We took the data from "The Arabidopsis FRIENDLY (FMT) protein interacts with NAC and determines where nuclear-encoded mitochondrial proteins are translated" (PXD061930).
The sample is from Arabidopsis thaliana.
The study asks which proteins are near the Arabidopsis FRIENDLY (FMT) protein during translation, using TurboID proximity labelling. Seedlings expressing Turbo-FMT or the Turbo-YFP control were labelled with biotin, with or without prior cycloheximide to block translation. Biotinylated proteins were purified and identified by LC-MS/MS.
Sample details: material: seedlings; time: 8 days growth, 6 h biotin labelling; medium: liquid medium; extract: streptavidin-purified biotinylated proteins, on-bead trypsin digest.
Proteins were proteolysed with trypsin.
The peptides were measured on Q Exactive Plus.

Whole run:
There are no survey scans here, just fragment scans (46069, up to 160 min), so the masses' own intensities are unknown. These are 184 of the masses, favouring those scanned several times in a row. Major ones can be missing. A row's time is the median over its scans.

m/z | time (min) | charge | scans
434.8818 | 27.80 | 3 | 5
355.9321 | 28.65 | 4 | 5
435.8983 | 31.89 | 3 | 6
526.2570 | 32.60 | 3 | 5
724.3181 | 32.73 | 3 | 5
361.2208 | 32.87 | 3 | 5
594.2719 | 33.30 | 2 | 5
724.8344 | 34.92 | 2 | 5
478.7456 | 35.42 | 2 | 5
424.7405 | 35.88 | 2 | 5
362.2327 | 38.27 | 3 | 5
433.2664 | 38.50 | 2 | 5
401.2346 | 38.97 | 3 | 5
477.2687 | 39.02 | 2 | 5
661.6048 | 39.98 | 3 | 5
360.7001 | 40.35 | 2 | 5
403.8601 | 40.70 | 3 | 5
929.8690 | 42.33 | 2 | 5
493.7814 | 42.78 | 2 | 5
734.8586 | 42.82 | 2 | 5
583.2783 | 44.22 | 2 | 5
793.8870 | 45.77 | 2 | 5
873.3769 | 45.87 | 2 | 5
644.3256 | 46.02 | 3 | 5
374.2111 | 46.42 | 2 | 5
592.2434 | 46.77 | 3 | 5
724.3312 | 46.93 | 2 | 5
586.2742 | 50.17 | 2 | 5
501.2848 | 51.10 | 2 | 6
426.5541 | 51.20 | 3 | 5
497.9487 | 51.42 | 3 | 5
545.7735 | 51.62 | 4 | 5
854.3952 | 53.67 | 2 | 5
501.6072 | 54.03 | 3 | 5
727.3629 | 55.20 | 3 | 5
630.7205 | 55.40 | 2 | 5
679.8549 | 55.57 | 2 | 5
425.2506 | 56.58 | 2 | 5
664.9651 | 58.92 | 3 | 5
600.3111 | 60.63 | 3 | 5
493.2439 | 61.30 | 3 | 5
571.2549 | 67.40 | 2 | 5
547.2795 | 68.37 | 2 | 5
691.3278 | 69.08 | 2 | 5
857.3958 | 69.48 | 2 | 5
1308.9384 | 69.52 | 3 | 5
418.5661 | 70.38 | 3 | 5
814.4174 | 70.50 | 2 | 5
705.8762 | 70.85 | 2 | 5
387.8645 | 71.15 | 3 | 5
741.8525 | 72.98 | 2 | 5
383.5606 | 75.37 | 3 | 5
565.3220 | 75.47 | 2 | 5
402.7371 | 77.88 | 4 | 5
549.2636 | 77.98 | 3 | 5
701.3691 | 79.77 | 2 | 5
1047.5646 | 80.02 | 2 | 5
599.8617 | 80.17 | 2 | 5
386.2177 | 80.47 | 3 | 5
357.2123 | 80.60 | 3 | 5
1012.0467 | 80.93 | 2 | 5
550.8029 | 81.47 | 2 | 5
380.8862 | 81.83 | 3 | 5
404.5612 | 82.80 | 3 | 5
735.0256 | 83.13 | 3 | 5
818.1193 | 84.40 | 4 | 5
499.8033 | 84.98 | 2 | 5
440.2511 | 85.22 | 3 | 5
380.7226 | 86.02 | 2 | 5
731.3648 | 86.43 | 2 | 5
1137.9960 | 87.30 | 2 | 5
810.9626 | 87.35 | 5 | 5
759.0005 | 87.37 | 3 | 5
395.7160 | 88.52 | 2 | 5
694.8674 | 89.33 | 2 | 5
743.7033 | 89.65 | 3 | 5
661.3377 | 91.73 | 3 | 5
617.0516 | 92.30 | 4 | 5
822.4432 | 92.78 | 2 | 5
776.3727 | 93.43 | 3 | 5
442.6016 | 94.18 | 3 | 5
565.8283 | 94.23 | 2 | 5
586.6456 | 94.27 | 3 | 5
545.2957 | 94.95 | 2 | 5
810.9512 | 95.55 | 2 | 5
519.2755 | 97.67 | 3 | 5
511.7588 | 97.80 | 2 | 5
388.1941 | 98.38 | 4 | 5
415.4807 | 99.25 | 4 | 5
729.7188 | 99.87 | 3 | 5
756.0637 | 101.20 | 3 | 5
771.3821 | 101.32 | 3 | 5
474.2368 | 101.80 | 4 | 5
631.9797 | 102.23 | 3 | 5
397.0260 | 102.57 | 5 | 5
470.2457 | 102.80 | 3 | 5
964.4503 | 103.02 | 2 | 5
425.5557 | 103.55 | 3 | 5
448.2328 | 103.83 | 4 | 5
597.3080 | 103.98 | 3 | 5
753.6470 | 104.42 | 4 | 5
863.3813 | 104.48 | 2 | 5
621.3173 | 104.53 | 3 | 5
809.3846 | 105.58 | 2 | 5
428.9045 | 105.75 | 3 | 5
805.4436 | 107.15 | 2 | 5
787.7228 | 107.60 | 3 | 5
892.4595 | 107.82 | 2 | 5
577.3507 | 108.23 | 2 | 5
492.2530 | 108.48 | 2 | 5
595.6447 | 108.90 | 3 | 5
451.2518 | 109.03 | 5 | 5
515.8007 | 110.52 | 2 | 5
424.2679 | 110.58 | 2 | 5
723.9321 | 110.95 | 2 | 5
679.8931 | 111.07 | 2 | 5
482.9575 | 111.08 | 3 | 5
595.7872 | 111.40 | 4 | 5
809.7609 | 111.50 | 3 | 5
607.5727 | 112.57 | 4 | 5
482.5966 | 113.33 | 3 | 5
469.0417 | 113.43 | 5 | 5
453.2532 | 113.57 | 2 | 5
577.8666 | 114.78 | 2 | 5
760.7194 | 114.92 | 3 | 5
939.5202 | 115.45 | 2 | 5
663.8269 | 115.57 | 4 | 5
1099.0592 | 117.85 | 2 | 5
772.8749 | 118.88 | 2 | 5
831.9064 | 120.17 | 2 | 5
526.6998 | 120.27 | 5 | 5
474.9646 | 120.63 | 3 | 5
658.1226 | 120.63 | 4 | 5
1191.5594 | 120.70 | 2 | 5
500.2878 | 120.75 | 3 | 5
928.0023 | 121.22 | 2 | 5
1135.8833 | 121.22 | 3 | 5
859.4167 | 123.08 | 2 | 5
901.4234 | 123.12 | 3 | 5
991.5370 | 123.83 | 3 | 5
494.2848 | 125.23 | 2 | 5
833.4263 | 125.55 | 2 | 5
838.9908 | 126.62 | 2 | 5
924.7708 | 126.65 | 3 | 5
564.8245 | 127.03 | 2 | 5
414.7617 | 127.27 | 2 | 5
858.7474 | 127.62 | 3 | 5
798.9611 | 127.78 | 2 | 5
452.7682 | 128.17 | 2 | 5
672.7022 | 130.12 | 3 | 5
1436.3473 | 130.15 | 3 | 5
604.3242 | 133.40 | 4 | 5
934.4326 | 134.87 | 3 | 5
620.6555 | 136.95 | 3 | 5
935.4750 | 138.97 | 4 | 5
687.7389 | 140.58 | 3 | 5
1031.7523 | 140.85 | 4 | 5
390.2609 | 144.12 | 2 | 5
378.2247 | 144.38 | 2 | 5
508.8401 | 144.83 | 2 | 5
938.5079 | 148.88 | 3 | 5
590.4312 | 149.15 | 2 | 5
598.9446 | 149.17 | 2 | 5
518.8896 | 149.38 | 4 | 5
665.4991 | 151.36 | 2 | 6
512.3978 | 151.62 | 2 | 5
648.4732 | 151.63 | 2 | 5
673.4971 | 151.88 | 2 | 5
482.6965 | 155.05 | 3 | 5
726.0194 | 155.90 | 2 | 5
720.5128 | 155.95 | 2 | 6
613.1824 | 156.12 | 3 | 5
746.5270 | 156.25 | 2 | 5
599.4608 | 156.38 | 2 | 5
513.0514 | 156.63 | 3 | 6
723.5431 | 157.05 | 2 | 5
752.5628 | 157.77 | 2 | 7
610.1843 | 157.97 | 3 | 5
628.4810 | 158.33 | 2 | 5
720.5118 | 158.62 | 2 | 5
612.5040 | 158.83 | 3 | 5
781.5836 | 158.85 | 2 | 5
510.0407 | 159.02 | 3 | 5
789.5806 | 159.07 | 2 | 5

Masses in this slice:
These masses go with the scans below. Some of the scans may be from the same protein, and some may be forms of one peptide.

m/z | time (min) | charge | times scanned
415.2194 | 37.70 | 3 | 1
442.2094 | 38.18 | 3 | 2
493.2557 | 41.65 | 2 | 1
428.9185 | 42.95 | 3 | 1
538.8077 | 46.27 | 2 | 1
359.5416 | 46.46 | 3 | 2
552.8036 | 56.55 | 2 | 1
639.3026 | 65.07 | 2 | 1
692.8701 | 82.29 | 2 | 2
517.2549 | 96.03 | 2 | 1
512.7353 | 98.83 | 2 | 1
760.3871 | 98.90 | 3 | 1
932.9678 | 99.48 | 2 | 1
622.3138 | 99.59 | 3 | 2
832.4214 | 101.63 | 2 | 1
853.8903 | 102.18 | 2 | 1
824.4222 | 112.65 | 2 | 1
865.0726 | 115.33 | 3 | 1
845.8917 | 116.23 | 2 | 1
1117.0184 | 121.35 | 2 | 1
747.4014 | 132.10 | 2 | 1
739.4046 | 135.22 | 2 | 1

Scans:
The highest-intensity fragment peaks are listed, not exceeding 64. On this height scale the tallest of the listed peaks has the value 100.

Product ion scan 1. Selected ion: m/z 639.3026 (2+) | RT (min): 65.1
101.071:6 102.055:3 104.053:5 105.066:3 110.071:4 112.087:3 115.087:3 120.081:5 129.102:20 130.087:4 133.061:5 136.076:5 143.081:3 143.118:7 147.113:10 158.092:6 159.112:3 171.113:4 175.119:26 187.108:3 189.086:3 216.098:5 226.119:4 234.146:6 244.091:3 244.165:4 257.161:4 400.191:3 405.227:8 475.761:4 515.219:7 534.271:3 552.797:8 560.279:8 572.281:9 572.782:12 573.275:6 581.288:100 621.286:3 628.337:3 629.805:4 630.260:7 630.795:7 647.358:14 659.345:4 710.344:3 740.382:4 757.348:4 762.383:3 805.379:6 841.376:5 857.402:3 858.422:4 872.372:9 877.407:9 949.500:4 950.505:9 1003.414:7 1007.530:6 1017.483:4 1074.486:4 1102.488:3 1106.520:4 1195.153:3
Best match: DQRDDLEMVR with an M+1 precursor
Estimated probability: 0.99
Fragment matches:
- 175.119: y1
- 405.227: y3
- 534.271: y4
- 647.358: y5
- 762.383: y6
- 877.407: y7
- 581.288: y9++
- 244.091: b2
- 400.191: b3
- 515.219: b4
- 872.372: b7
- 1003.414: b8
- 1102.488: b9
- 158.092: y1-NH3
- 257.161: y2-NH3
- 572.281: y9-H2O++
- 216.098: a2
- 1074.486: a9
- 101.071: immonium Q
- 102.055: immonium E
- 104.053: immonium M
- 112.087: immonium R-NH3
- 572.782: y9-H2O++ 13C

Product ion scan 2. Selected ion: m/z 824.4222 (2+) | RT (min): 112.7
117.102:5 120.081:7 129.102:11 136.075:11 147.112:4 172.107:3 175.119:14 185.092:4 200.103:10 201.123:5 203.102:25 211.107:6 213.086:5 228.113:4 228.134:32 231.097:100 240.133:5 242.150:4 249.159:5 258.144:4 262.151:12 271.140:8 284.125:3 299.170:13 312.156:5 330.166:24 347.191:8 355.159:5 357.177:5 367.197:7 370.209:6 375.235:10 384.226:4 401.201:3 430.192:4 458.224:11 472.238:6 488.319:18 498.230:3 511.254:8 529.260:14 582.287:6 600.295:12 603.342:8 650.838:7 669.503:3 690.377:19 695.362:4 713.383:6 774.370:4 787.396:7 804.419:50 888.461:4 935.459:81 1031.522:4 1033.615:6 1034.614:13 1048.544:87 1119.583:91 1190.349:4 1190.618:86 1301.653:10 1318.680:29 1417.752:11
Best match: TEVQAALMNSDLLSR
Estimated probability: 0.99
Fragment matches:
- 175.119: y1
- 262.151: y2
- 375.235: y3
- 488.319: y4
- 603.342: y5
- 690.377: y6
- 804.419: y7
- 935.459: y8
- 1048.544: y9
- 1119.583: y10
- 1190.618: y11
- 1318.680: y12
- 1417.752: y13
- 231.097: b2
- 330.166: b3
- 458.224: b4
- 529.260: b5
- 600.295: b6
- 713.383: b7
- 787.396: y7-NH3
- 1031.522: y9-NH3
- 1301.653: y12-NH3
- 650.838: y12-H2O++
- 213.086: b2-H2O
- 312.156: b3-H2O
- 511.254: b5-H2O
- 582.287: b6-H2O
- 203.102: a2
- 172.107: internal QA-CO
- 200.103: internal QA
- 201.123: internal LS
- 228.134: internal VQ
- 271.140: internal QAA
- 299.170: internal VQA
- 357.177: internal EVQ
- 370.209: internal VQAA
- 384.226: internal QAAL
- 430.192: internal NSDL

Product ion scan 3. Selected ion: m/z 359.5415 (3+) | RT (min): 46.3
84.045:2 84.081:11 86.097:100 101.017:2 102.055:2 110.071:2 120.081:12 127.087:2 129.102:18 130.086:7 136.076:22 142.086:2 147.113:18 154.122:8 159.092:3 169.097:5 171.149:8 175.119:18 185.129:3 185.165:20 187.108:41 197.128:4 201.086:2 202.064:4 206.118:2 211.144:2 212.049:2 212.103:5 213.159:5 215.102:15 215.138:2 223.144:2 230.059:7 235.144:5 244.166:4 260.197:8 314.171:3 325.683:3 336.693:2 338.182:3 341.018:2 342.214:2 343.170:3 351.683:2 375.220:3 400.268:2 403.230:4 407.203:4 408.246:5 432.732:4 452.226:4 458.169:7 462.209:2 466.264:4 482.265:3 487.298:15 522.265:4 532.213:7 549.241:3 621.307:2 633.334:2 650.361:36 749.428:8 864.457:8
Best match: IVDVYSRPK
Estimated probability: 0.99
Fragment matches:
- 147.113: y1
- 244.166: y2
- 400.268: y3
- 487.298: y4
- 650.361: y5
- 325.683: y5++
- 749.428: y6
- 375.220: y6++
- 864.457: y7
- 432.732: y7++
- 482.265: y8++
- 213.159: b2
- 129.102: y1-H2O
- 130.086: y1-NH3
- 235.144: y4-H2O++
- 633.334: y5-NH3
- 185.165: a2
- 187.108: internal VD-CO
- 215.102: internal VD
- 314.171: internal VDV
- 407.203: internal YSR
- 84.081: immonium K-NH3
- 86.097: immonium L/I
- 136.076: immonium Y

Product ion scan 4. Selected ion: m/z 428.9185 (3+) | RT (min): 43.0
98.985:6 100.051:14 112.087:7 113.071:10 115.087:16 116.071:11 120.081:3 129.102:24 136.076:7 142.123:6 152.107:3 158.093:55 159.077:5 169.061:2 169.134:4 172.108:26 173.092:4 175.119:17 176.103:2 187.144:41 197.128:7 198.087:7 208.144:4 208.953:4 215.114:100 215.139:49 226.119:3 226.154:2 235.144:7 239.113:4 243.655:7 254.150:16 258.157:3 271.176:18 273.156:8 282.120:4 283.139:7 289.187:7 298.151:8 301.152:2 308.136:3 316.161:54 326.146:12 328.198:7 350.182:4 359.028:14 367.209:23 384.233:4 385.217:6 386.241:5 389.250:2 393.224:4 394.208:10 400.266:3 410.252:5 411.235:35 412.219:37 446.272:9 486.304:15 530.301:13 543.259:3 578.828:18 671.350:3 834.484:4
Best match: KPPQGYKPLTR
Estimated probability: 0.99
Fragment matches:
- 175.119: y1
- 389.250: y3
- 486.304: y4
- 243.655: y4++
- 834.484: y7
- 530.301: y9++
- 578.828: y10++
- 226.154: b2
- 671.350: b6
- 158.093: y1-NH3
- 258.157: y2-H2O
- 235.144: y4-NH3++
- 208.144: b2-H2O
- 112.087: immonium R-NH3
- 136.076: immonium Y

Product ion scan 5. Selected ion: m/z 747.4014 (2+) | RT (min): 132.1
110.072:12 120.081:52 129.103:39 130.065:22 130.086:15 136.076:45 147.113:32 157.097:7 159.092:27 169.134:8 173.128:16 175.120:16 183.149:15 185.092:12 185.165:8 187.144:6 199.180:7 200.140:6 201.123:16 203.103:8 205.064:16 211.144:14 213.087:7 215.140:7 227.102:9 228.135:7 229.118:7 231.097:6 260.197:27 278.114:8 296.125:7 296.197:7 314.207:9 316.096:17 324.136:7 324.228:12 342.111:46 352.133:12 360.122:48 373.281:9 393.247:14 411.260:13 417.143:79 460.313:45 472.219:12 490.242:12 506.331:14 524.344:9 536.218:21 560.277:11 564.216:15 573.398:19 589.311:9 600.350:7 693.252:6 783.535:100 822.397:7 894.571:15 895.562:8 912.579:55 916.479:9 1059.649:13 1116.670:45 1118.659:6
Best match: ETM(+15.99)GFEPIISILK
Estimated probability: 0.99
Fragment matches:
- 147.113: y1
- 260.197: y2
- 373.281: y3
- 460.313: y4
- 573.398: y5
- 783.535: y7
- 912.579: y8
- 1059.649: y9
- 1116.670: y10
- 231.097: b2
- 129.103: y1-H2O
- 130.086: y1-NH3
- 894.571: y8-H2O
- 213.087: b2-H2O
- 360.122: b3-H2O
- 417.143: b4-H2O
- 564.216: b5-H2O
- 693.252: b6-H2O
- 203.103: a2
- 173.128: internal IS-CO
- 183.149: internal PI-CO
- 201.123: internal IS
- 205.064: internal M(+15.99)G
- 211.144: internal PI
- 227.102: internal EP
- 296.197: internal IIS-H2O
- 314.207: internal IIS
- 324.228: internal PII
- 352.133: internal M(+15.99)GF
- 411.260: internal PIIS
- 524.344: internal PIISI
- 120.081: immonium F

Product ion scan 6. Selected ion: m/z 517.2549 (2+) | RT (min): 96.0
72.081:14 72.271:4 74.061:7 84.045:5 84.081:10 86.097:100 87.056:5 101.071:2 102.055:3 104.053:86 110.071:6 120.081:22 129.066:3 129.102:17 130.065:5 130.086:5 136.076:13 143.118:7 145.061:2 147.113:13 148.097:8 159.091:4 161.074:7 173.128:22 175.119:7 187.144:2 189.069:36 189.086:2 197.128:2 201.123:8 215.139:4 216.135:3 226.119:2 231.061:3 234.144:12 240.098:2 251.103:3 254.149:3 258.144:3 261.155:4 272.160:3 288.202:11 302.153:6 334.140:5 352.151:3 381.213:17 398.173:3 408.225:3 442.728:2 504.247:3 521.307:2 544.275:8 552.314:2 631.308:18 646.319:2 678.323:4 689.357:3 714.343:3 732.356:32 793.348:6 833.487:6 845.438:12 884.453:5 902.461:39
Best match: MGLTSYFSK
Estimated probability: 0.99
Fragment matches:
- 147.113: y1
- 234.144: y2
- 381.213: y3
- 544.275: y4
- 631.308: y5
- 732.356: y6
- 845.438: y7
- 902.461: y8
- 189.069: b2
- 302.153: b3
- 129.102: y1-H2O
- 130.086: y1-NH3
- 216.135: y2-H2O
- 714.343: y6-H2O
- 884.453: y8-H2O
- 442.728: y8-H2O++
- 161.074: a2
- 187.144: internal LT-CO
- 189.086: internal TS
- 197.128: internal LT-H2O
- 215.139: internal LT
- 251.103: internal SY
- 254.149: internal GLT-H2O
- 272.160: internal GLT
- 334.140: internal TSY-H2O
- 352.151: internal TSY
- 398.173: internal SYF
- 74.061: immonium T
- 84.081: immonium K-NH3
- 86.097: immonium L/I
- 104.053: immonium M
- 120.081: immonium F
- 136.076: immonium Y

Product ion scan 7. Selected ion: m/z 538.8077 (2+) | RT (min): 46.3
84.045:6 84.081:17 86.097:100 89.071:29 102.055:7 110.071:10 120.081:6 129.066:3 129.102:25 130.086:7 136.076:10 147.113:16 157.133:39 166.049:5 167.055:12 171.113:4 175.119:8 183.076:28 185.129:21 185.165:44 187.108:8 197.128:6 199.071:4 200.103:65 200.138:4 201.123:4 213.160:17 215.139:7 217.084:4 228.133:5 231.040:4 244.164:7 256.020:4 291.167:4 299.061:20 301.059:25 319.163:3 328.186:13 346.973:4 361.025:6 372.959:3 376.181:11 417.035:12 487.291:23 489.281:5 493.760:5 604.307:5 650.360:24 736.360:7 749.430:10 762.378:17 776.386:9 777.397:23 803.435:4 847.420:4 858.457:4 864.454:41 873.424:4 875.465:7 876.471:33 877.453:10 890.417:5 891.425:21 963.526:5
Same neutral mass as scan 3, at another charge and at about the same time. Recurring here: that scan's b2, y1, y2, y5, y6 and y7.
Best match: IVDVYSRPK
Estimated probability: 0.99
Fragment matches:
- 147.113: y1
- 244.164: y2
- 650.360: y5
- 749.430: y6
- 864.454: y7
- 963.526: y8
- 213.160: b2
- 328.186: b3
- 129.102: y1-H2O
- 130.086: y1-NH3
- 847.420: y7-NH3
- 185.165: a2
- 84.081: immonium K-NH3
- 86.097: immonium L/I
- 136.076: immonium Y

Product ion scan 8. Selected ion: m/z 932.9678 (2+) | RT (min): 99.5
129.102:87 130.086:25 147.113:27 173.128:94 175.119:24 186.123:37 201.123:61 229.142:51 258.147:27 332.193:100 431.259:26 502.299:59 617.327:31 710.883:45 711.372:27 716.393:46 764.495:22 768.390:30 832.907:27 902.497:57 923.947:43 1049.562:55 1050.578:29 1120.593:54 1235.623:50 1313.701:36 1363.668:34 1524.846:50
Best match: SIEN(+0.98)GKDAFSVVDAVGQK
Estimated probability: 0.90
Fragment matches:
- 147.113: y1
- 332.193: y3
- 431.259: y4
- 502.299: y5
- 617.327: y6
- 716.393: y7
- 902.497: y9
- 1049.562: y10
- 1120.593: y11
- 1235.623: y12
- 710.883: y14++
- 768.390: y15++
- 832.907: y16++
- 201.123: b2
- 129.102: y1-H2O
- 130.086: y1-NH3
- 258.147: y2-NH3
- 173.128: a2
- 186.123: internal GK

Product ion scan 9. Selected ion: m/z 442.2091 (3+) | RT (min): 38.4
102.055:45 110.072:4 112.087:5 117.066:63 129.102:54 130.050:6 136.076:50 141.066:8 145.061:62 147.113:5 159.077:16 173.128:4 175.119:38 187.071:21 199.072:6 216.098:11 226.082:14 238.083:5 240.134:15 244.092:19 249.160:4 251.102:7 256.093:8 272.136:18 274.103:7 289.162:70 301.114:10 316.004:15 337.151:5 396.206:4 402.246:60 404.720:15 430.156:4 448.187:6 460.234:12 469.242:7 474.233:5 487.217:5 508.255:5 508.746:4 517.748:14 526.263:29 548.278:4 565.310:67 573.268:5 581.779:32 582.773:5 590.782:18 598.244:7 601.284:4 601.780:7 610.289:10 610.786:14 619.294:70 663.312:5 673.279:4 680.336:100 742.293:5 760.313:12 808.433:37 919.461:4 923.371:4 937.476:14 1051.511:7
Best match: SGENEKDYINR
Estimated probability: 0.99
Fragment matches:
- 175.119: y1
- 289.162: y2
- 402.246: y3
- 565.310: y4
- 680.336: y5
- 808.433: y6
- 404.720: y6++
- 937.476: y7
- 469.242: y7++
- 1051.511: y8
- 526.263: y8++
- 590.782: y9++
- 619.294: y10++
- 145.061: b2
- 274.103: b3
- 760.313: b7
- 923.371: b8
- 272.136: y2-NH3
- 548.278: y4-NH3
- 663.312: y5-NH3
- 396.206: y6-NH3++
- 919.461: y7-H2O
- 460.234: y7-H2O++
- 517.748: y8-NH3++
- 581.779: y9-H2O++
- 610.289: y10-H2O++
- 610.786: y10-NH3++
- 256.093: b3-H2O
- 117.066: a2
- 159.077: internal GE-CO
- 187.071: internal GE
- 216.098: internal EN-CO
- 226.082: internal EN-H2O
- 244.092: internal EN
- 301.114: internal GEN
- 430.156: internal GENE
- 487.217: internal NEKD
- 102.055: immonium E
- 112.087: immonium R-NH3
- 136.076: immonium Y

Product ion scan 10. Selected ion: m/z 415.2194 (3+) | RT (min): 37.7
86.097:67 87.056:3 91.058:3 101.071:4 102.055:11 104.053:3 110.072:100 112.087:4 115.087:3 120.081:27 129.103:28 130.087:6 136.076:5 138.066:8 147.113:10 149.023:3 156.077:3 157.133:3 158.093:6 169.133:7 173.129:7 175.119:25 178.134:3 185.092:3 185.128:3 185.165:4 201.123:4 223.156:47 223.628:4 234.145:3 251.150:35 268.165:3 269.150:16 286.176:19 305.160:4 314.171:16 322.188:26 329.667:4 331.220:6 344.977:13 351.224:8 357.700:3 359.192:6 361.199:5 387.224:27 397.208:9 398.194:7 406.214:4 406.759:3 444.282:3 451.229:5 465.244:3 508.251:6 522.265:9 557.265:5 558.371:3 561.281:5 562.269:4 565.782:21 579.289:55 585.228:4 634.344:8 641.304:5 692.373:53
Best match: ISNGTLPDDRR
Estimated probability: 0.99
Fragment matches:
- 175.119: y1
- 331.220: y2
- 223.628: y3++
- 329.667: y5++
- 465.244: y8++
- 522.265: y9++
- 565.782: y10++
- 201.123: b2
- 158.093: y1-NH3
- 641.304: y5-NH3
- 557.265: y10-NH3++
- 173.129: a2
- 86.097: immonium L/I
- 87.056: immonium N
- 112.087: immonium R-NH3

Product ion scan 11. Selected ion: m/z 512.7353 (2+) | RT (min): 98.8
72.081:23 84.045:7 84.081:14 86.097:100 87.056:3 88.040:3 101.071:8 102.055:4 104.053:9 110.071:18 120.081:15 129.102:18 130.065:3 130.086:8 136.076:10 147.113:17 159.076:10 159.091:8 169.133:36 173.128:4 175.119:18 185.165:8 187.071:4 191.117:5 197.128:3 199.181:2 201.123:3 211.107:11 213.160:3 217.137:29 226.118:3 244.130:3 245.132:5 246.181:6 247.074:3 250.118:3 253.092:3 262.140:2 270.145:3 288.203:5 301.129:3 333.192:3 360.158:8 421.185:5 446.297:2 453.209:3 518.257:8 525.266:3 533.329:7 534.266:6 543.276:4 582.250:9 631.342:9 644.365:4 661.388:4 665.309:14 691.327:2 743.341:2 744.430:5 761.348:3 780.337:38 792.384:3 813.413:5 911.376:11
Best match: LMDMLMDR
Estimated probability: 0.99
Fragment matches:
- 175.119: y1
- 421.185: y3
- 534.266: y4
- 665.309: y5
- 780.337: y6
- 911.376: y7
- 245.132: b2
- 360.158: b3
- 217.137: a2
- 247.074: internal MD
- 86.097: immonium L/I
- 88.040: immonium D
- 104.053: immonium M

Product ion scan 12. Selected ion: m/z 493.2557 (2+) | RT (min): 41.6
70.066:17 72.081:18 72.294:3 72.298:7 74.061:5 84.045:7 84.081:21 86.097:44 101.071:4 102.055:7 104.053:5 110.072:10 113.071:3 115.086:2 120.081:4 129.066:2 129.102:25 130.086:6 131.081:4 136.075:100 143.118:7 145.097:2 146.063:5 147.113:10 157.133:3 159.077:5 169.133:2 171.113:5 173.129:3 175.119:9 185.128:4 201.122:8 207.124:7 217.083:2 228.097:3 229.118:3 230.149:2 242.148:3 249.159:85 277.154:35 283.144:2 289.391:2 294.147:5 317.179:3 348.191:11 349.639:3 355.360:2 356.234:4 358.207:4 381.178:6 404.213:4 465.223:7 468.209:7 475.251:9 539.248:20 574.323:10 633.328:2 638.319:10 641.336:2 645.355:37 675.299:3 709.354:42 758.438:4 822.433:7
Best match: YLAVASSM(+15.99)K
Estimated probability: 0.99
Fragment matches:
- 147.113: y1
- 294.147: y2
- 381.178: y3
- 468.209: y4
- 539.248: y5
- 638.319: y6
- 709.354: y7
- 822.433: y8
- 277.154: b2
- 348.191: b3
- 129.102: y1-H2O
- 130.086: y1-NH3
- 230.149: y2-CH4SO
- 317.179: y3-CH4SO
- 404.213: y4-CH4SO
- 475.251: y5-CH4SO
- 645.355: y7-CH4SO
- 758.438: y8-CH4SO
- 249.159: a2
- 131.081: internal AS-CO
- 143.118: internal AV-CO
- 157.133: internal LA-CO
- 159.077: internal AS
- 171.113: internal AV
- 185.128: internal LA
- 242.148: internal AVA
- 72.081: immonium V
- 84.081: immonium K-NH3
- 86.097: immonium L/I
- 104.053: immonium M
- 136.075: immonium Y

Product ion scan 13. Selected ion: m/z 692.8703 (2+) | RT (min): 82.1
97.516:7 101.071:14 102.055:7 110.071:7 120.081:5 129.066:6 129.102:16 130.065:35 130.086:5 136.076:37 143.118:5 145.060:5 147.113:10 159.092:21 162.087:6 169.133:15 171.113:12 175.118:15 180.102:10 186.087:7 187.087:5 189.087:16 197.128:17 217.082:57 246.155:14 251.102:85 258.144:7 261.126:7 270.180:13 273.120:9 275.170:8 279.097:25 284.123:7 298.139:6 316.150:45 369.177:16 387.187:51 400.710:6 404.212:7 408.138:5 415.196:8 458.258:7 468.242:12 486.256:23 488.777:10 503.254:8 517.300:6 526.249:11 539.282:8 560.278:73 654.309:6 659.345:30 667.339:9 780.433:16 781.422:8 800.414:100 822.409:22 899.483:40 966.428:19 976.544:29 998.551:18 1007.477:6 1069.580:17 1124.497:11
Best match: SEVAVVPADLEQK
Estimated probability: 0.99
Fragment matches:
- 147.113: y1
- 275.170: y2
- 404.212: y3
- 517.300: y4
- 800.414: y7
- 400.710: y7++
- 899.483: y8
- 998.551: y9
- 1069.580: y10
- 217.082: b2
- 316.150: b3
- 387.187: b4
- 486.256: b5
- 129.102: y1-H2O
- 130.086: y1-NH3
- 258.144: y2-NH3
- 298.139: b3-H2O
- 369.177: b4-H2O
- 468.242: b5-H2O
- 189.087: a2
- 458.258: a5
- 270.180: internal VAV
- 284.123: internal PAD
- 526.249: internal PADLE
- 654.309: internal PADLEQ
- 101.071: immonium Q
- 102.055: immonium E

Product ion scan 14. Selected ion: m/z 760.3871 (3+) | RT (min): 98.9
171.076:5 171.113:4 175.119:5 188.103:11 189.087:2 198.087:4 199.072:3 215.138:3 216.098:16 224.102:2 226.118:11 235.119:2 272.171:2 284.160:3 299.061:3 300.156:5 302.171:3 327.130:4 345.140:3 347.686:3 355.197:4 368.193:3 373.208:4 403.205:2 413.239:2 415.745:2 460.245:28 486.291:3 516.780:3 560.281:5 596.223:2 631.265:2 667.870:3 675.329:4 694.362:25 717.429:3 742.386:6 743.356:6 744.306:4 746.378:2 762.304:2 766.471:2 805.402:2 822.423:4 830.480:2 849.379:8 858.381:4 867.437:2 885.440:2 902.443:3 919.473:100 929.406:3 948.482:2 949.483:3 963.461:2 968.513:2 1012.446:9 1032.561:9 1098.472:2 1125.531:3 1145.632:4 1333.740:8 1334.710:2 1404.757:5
Best match: NTEGQTMLASTLIPQPHPTSR
Estimated probability: 0.99
Fragment matches:
- 175.119: y1
- 460.245: y4
- 694.362: y6
- 347.686: y6++
- 822.423: y7
- 919.473: y8
- 1032.561: y9
- 516.780: y9++
- 1145.632: y10
- 1333.740: y12
- 1404.757: y13
- 216.098: b2
- 345.140: b3
- 631.265: b6
- 762.304: b7
- 805.402: y7-NH3
- 403.205: y7-NH3++
- 902.443: y8-NH3
- 198.087: b2-H2O
- 199.072: b2-NH3
- 327.130: b3-H2O
- 744.306: b7-H2O
- 858.381: b8-NH3
- 929.406: b9-NH3
- 188.103: a2
- 171.076: internal ST-H2O
- 189.087: internal ST
- 215.138: internal TL
- 226.118: internal PQ
- 235.119: internal PH
- 284.160: internal STL-H2O
- 302.171: internal STL
- 373.208: internal LAST

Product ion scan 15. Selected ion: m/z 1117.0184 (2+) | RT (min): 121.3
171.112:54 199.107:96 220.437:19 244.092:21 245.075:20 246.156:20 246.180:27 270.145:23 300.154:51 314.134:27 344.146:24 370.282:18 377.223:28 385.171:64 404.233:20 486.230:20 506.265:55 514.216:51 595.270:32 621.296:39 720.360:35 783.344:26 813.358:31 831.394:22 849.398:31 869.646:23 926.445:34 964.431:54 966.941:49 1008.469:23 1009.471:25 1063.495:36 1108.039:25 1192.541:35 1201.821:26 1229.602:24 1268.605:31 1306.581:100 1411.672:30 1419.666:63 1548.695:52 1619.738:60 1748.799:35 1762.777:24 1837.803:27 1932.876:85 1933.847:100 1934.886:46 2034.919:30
Best match: TPTPSEAEINEVDEVDEMVK with an M+1 precursor
Estimated probability: 0.99
Fragment matches:
- 246.180: y2
- 377.223: y3
- 506.265: y4
- 621.296: y5
- 720.360: y6
- 849.398: y7
- 964.431: y8
- 1063.495: y9
- 1192.541: y10
- 1306.581: y11
- 1419.666: y12
- 1548.695: y13
- 1619.738: y14
- 1748.799: y15
- 1932.876: y17
- 966.941: y17++
- 199.107: b2
- 300.154: b3
- 813.358: b8
- 926.445: b9
- 1268.605: b12
- 831.394: y7-H2O
- 1008.469: y18-H2O++
- 595.270: b6-H2O
- 1837.803: b17-H2O
- 171.112: a2
- 244.092: internal NE
- 245.075: internal DE
- 314.134: internal PSE
- 344.146: internal EVD
- 385.171: internal PSEA
- 514.216: internal PSEAE

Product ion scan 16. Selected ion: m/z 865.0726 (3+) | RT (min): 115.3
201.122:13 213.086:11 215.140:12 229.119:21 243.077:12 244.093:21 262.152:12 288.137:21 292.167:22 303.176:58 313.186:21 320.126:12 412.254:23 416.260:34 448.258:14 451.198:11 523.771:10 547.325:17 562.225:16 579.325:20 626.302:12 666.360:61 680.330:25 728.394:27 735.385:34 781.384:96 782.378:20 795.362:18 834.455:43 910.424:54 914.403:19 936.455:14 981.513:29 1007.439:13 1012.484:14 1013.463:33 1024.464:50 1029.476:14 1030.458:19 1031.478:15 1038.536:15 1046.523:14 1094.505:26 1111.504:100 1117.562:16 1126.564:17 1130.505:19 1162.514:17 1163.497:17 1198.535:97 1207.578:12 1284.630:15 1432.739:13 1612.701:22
Best match: YKGVVGMVFGDNQSSNEDSYIQR
Estimated probability: 0.99
Fragment matches:
- 303.176: y2
- 416.260: y3
- 579.325: y4
- 666.360: y5
- 781.384: y6
- 910.424: y7
- 1024.464: y8
- 1111.504: y9
- 1198.535: y10
- 1612.701: y14
- 292.167: b2
- 448.258: b4
- 547.325: b5
- 735.385: b7
- 834.455: b8
- 981.513: b9
- 1038.536: b10
- 1007.439: y8-NH3
- 244.093: internal NE
- 288.137: internal VGM
- 313.186: internal GVVG
- 320.126: internal FGD

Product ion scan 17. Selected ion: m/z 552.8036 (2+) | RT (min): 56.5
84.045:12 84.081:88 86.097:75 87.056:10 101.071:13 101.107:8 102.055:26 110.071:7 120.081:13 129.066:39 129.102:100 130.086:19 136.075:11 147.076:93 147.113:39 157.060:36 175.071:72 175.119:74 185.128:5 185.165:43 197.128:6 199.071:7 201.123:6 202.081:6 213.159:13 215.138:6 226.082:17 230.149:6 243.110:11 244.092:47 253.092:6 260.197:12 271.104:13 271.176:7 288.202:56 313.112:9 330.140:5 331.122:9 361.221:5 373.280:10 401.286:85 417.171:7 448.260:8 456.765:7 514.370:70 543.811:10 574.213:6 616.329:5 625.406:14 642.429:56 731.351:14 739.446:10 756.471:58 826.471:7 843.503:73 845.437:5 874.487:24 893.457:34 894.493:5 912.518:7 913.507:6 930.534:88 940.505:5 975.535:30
Best match: SSSSNQILLR
Estimated probability: 0.99
Fragment matches:
- 175.119: y1
- 288.202: y2
- 401.286: y3
- 514.370: y4
- 642.429: y5
- 756.471: y6
- 843.503: y7
- 930.534: y8
- 175.071: b2
- 271.176: y2-NH3
- 625.406: y5-NH3
- 739.446: y6-NH3
- 826.471: y7-NH3
- 912.518: y8-H2O
- 913.507: y8-NH3
- 456.765: y8-H2O++
- 157.060: b2-H2O
- 244.092: b3-H2O
- 331.122: b4-H2O
- 574.213: b6-NH3
- 147.076: a2
- 202.081: internal SN
- 243.110: internal NQ
- 330.140: internal SNQ
- 417.171: internal SSNQ
- 84.045: immonium Q-NH3
- 86.097: immonium L/I
- 87.056: immonium N
- 101.071: immonium Q
Likely co-fragmented peptide: KTSEAVDILK [z=2] - y1 147.113, b2 230.149, y2 260.197, y3 373.280, b6 616.329, b7 731.351, y8 874.487, y9 975.535

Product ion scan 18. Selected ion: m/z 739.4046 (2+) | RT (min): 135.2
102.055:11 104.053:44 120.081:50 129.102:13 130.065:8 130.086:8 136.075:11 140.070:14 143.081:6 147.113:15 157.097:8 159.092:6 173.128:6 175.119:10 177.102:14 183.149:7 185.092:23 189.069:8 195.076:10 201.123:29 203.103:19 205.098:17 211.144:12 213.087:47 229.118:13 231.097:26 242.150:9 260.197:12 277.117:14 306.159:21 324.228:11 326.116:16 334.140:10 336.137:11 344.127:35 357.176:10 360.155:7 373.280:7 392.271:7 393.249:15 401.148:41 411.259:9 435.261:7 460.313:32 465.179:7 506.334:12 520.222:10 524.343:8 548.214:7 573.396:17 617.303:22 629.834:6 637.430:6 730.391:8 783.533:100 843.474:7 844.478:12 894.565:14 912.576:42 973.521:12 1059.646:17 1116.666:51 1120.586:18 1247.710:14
Relative to scan 5, the neutral mass is about 15.99 Da lighter. Shared peaks include scan 5's y2, y3, y4, y5, y7, y8, y9 and y10.
Best match: ETMGFEPIISILK
Estimated probability: 0.99
Fragment matches:
- 147.113: y1
- 260.197: y2
- 373.280: y3
- 460.313: y4
- 573.396: y5
- 783.533: y7
- 392.271: y7++
- 912.576: y8
- 1059.646: y9
- 1116.666: y10
- 1247.710: y11
- 231.097: b2
- 129.102: y1-H2O
- 130.086: y1-NH3
- 894.565: y8-H2O
- 213.087: b2-H2O
- 344.127: b3-H2O
- 401.148: b4-H2O
- 548.214: b5-H2O
- 102.055: a1
- 203.103: a2
- 334.140: a3
- 730.391: precursor-H2O++
- 173.128: internal IS-CO
- 177.102: internal GF-CO
- 183.149: internal PI-CO
- 189.069: internal MG
- 201.123: internal IS
- 205.098: internal GF
- 211.144: internal PI
- 277.117: internal FE
- 324.228: internal PII
- 336.137: internal MGF
- 411.259: internal PIIS
- 465.179: internal MGFE
- 524.343: internal PIISI
- 637.430: internal PIISIL
- 104.053: immonium M
- 120.081: immonium F

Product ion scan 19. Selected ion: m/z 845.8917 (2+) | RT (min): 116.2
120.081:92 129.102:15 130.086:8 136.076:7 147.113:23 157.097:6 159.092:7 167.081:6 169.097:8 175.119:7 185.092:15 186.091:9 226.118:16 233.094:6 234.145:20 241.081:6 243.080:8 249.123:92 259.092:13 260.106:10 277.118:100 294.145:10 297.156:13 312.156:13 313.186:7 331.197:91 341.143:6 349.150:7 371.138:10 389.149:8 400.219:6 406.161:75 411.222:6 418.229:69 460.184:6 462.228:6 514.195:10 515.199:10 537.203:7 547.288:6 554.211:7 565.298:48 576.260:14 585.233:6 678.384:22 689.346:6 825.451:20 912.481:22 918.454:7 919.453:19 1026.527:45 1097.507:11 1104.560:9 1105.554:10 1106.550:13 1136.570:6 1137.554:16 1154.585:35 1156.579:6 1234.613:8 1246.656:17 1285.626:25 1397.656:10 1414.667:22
Best match: FEEMQNSFIFSPSK
Estimated probability: 0.99
Fragment matches:
- 147.113: y1
- 234.145: y2
- 331.197: y3
- 418.229: y4
- 565.298: y5
- 678.384: y6
- 825.451: y7
- 912.481: y8
- 1026.527: y9
- 1154.585: y10
- 1285.626: y11
- 1414.667: y12
- 277.118: b2
- 406.161: b3
- 537.203: b4
- 129.102: y1-H2O
- 130.086: y1-NH3
- 313.186: y3-H2O
- 400.219: y4-H2O
- 547.288: y5-H2O
- 1136.570: y10-H2O
- 1137.554: y10-NH3
- 249.123: a2
- 157.097: internal SP-CO
- 167.081: internal SP-H2O
- 185.092: internal SP
- 241.081: internal EE-H2O
- 259.092: internal EE
- 260.106: internal MQ
- 349.150: internal NSF
- 371.138: internal EMQ-H2O
- 389.149: internal EMQ
- 120.081: immonium F

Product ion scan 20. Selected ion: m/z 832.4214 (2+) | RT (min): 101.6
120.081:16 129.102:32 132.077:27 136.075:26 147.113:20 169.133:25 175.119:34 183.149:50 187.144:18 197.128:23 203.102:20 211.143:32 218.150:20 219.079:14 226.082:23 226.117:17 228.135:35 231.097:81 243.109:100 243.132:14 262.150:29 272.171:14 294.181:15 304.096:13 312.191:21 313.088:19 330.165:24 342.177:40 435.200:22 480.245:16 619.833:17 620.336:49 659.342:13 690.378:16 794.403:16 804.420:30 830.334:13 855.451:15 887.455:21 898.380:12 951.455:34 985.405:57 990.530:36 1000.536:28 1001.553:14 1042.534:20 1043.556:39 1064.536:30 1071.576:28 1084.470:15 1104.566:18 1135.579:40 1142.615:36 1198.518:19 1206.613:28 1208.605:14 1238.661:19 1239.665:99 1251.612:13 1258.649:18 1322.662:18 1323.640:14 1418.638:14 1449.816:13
Relative to scan 2, this peptide measures about 16.00 Da heavier. The peaks in common include that scan's b2, b3, y1, y2, y6 and y7. Moved by the same mass: scan 2's y8 to 951.455, y9 to 1064.536, y10 to 1135.579, y11 to 1206.613.
Best match: TEVQAALM(+15.99)NSDLLSR
Estimated probability: 0.99
Fragment matches:
- 175.119: y1
- 262.150: y2
- 690.378: y6
- 804.420: y7
- 951.455: y8
- 1064.536: y9
- 1135.579: y10
- 1206.613: y11
- 231.097: b2
- 330.165: b3
- 887.455: y8-CH4SO
- 1000.536: y9-CH4SO
- 1071.576: y10-CH4SO
- 1142.615: y11-CH4SO
- 203.102: a2

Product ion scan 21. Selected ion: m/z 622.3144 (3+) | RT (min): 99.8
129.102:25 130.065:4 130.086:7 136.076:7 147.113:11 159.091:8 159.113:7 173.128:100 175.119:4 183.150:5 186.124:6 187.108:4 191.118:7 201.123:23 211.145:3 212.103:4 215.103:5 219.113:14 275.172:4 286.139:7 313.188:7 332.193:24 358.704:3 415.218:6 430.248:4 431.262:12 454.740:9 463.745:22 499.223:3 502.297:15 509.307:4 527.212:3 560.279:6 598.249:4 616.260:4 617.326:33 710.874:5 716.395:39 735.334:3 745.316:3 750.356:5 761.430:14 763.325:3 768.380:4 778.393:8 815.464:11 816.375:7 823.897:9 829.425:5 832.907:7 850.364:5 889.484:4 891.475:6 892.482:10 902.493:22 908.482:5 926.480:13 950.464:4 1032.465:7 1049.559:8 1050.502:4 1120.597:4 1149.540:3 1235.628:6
Same neutral mass as scan 8, in a different charge state and at about the same time. Shared peaks include that scan's y7, y9, y10, y11, y12, y14++, y15++ and y16++.
Best match: SIEN(+0.98)GKDAFSVVDAVGQK
Estimated probability: 0.98
Fragment matches:
- 147.113: y1
- 275.172: y2
- 332.193: y3
- 431.262: y4
- 502.297: y5
- 617.326: y6
- 716.395: y7
- 358.704: y7++
- 815.464: y8
- 902.493: y9
- 1049.559: y10
- 1120.597: y11
- 1235.628: y12
- 710.874: y14++
- 768.380: y15++
- 832.907: y16++
- 201.123: b2
- 816.375: b8
- 1149.540: b11
- 129.102: y1-H2O
- 130.086: y1-NH3
- 823.897: y16-H2O++
- 1032.465: b10-H2O
- 173.128: a2
- 159.113: internal SV-CO
- 186.124: internal GK
- 187.108: internal SV
- 191.118: internal AF-CO
- 215.103: internal VD
- 219.113: internal AF
- 286.139: internal VDA

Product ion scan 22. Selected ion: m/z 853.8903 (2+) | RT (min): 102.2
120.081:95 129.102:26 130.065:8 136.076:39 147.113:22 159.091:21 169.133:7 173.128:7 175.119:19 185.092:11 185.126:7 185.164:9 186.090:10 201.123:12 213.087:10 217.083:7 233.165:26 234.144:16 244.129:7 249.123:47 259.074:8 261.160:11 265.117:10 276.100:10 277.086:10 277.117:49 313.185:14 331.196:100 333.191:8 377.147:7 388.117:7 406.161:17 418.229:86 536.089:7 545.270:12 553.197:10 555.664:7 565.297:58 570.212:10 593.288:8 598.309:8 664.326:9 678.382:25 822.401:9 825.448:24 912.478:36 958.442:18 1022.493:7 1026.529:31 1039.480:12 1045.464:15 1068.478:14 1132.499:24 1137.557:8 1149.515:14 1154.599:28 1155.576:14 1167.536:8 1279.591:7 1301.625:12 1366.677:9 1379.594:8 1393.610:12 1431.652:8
Compared with scan 19, the neutral mass is about 16.00 Da heavier. Recurring here: scan 19's y3, y4, y5, y6, y7, y8, y9 and y10. Moved by the same mass: that scan's b4 to 553.197, y11 to 1301.625.
Best match: FEEM(+15.99)QNSFIFSPSK
Estimated probability: 0.99
Fragment matches:
- 147.113: y1
- 234.144: y2
- 331.196: y3
- 418.229: y4
- 565.297: y5
- 678.382: y6
- 825.448: y7
- 912.478: y8
- 1026.529: y9
- 1154.599: y10
- 1301.625: y11
- 277.117: b2
- 406.161: b3
- 553.197: b4
- 129.102: y1-H2O
- 313.185: y3-H2O
- 1137.557: y10-NH3
- 249.123: a2
- 185.092: internal SP
- 233.165: internal FI-CO
- 259.074: internal EM(+15.99)-H2O
- 261.160: internal FI
- 276.100: internal M(+15.99)Q
- 277.086: internal EM(+15.99)
- 120.081: immonium F

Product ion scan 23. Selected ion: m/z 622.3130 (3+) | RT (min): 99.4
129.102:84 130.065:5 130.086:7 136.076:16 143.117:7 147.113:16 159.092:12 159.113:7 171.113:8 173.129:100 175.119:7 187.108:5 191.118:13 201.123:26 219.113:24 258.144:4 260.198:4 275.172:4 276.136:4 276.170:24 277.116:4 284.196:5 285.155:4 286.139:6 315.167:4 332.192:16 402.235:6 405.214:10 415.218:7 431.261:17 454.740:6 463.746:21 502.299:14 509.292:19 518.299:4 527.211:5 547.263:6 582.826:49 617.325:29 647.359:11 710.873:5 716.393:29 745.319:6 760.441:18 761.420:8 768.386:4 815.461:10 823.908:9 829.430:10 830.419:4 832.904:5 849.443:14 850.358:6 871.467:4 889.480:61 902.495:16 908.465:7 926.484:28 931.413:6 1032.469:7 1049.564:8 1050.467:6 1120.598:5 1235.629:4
Same neutral mass as scan 8, in a different charge state and at about the same time. Recurring here: scan 8's y7, y9, y10, y11, y12, y14++, y15++ and y16++.
Best match: SIEN(+0.98)GKDAFSVVDAVGQK
Estimated probability: 0.99
Fragment matches:
- 147.113: y1
- 275.172: y2
- 332.192: y3
- 431.261: y4
- 502.299: y5
- 617.325: y6
- 716.393: y7
- 815.461: y8
- 902.495: y9
- 1049.564: y10
- 1120.598: y11
- 1235.629: y12
- 710.873: y14++
- 768.386: y15++
- 832.904: y16++
- 201.123: b2
- 1050.467: b10
- 129.102: y1-H2O
- 130.086: y1-NH3
- 258.144: y2-NH3
- 315.167: y3-NH3
- 823.908: y16-H2O++
- 1032.469: b10-H2O
- 173.129: a2
- 285.155: internal VGQ
- 286.139: internal VDA
- 405.214: internal AFSV

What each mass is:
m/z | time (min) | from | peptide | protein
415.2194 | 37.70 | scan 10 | ISNGTLPDDRR | GC6
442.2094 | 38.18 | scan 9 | SGENEKDYINR | GC6
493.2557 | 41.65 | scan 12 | YLAVASSM(+15.99)K | GC6
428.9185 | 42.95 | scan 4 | KPPQGYKPLTR | GC6
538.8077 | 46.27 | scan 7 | IVDVYSRPK | GC6
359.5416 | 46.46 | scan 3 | IVDVYSRPK | GC6
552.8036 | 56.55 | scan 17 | SSSSNQILLR | GC6
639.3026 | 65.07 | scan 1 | DQRDDLEMVR with an M+1 precursor | GC6
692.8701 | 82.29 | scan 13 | SEVAVVPADLEQK | GC6
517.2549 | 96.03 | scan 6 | MGLTSYFSK | GC6
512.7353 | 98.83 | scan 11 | LMDMLMDR | GC6
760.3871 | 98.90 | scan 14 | NTEGQTMLASTLIPQPHPTSR | GC6
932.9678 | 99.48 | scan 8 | SIEN(+0.98)GKDAFSVVDAVGQK | GC6
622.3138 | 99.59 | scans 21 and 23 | SIEN(+0.98)GKDAFSVVDAVGQK | GC6
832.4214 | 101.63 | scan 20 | TEVQAALM(+15.99)NSDLLSR | GC6
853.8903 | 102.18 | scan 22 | FEEM(+15.99)QNSFIFSPSK | GC6
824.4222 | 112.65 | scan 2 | TEVQAALMNSDLLSR | GC6
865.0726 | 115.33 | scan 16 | YKGVVGMVFGDNQSSNEDSYIQR | GC6
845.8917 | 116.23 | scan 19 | FEEMQNSFIFSPSK | GC6
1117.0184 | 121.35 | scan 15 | TPTPSEAEINEVDEVDEMVK with an M+1 precursor | GC6
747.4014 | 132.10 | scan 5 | ETM(+15.99)GFEPIISILK | GC6
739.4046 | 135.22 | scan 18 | ETMGFEPIISILK | GC6

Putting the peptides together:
- Scans 1, 2, 3, 4, 5, 6, 7, 8, 9, 10, 11, 12, 13, 14, 15, 16, 17, 18, 19, 20, 21, 22 and 23: 17 peptides of Golgin candidate 6 (GC6, B0F9L4). These scans cover residues 7-29, 34-44, 78-87, 108-122, 174-181, 244-266, 404-424, 501-509, 584-655 and 686-718 of its 914 residues.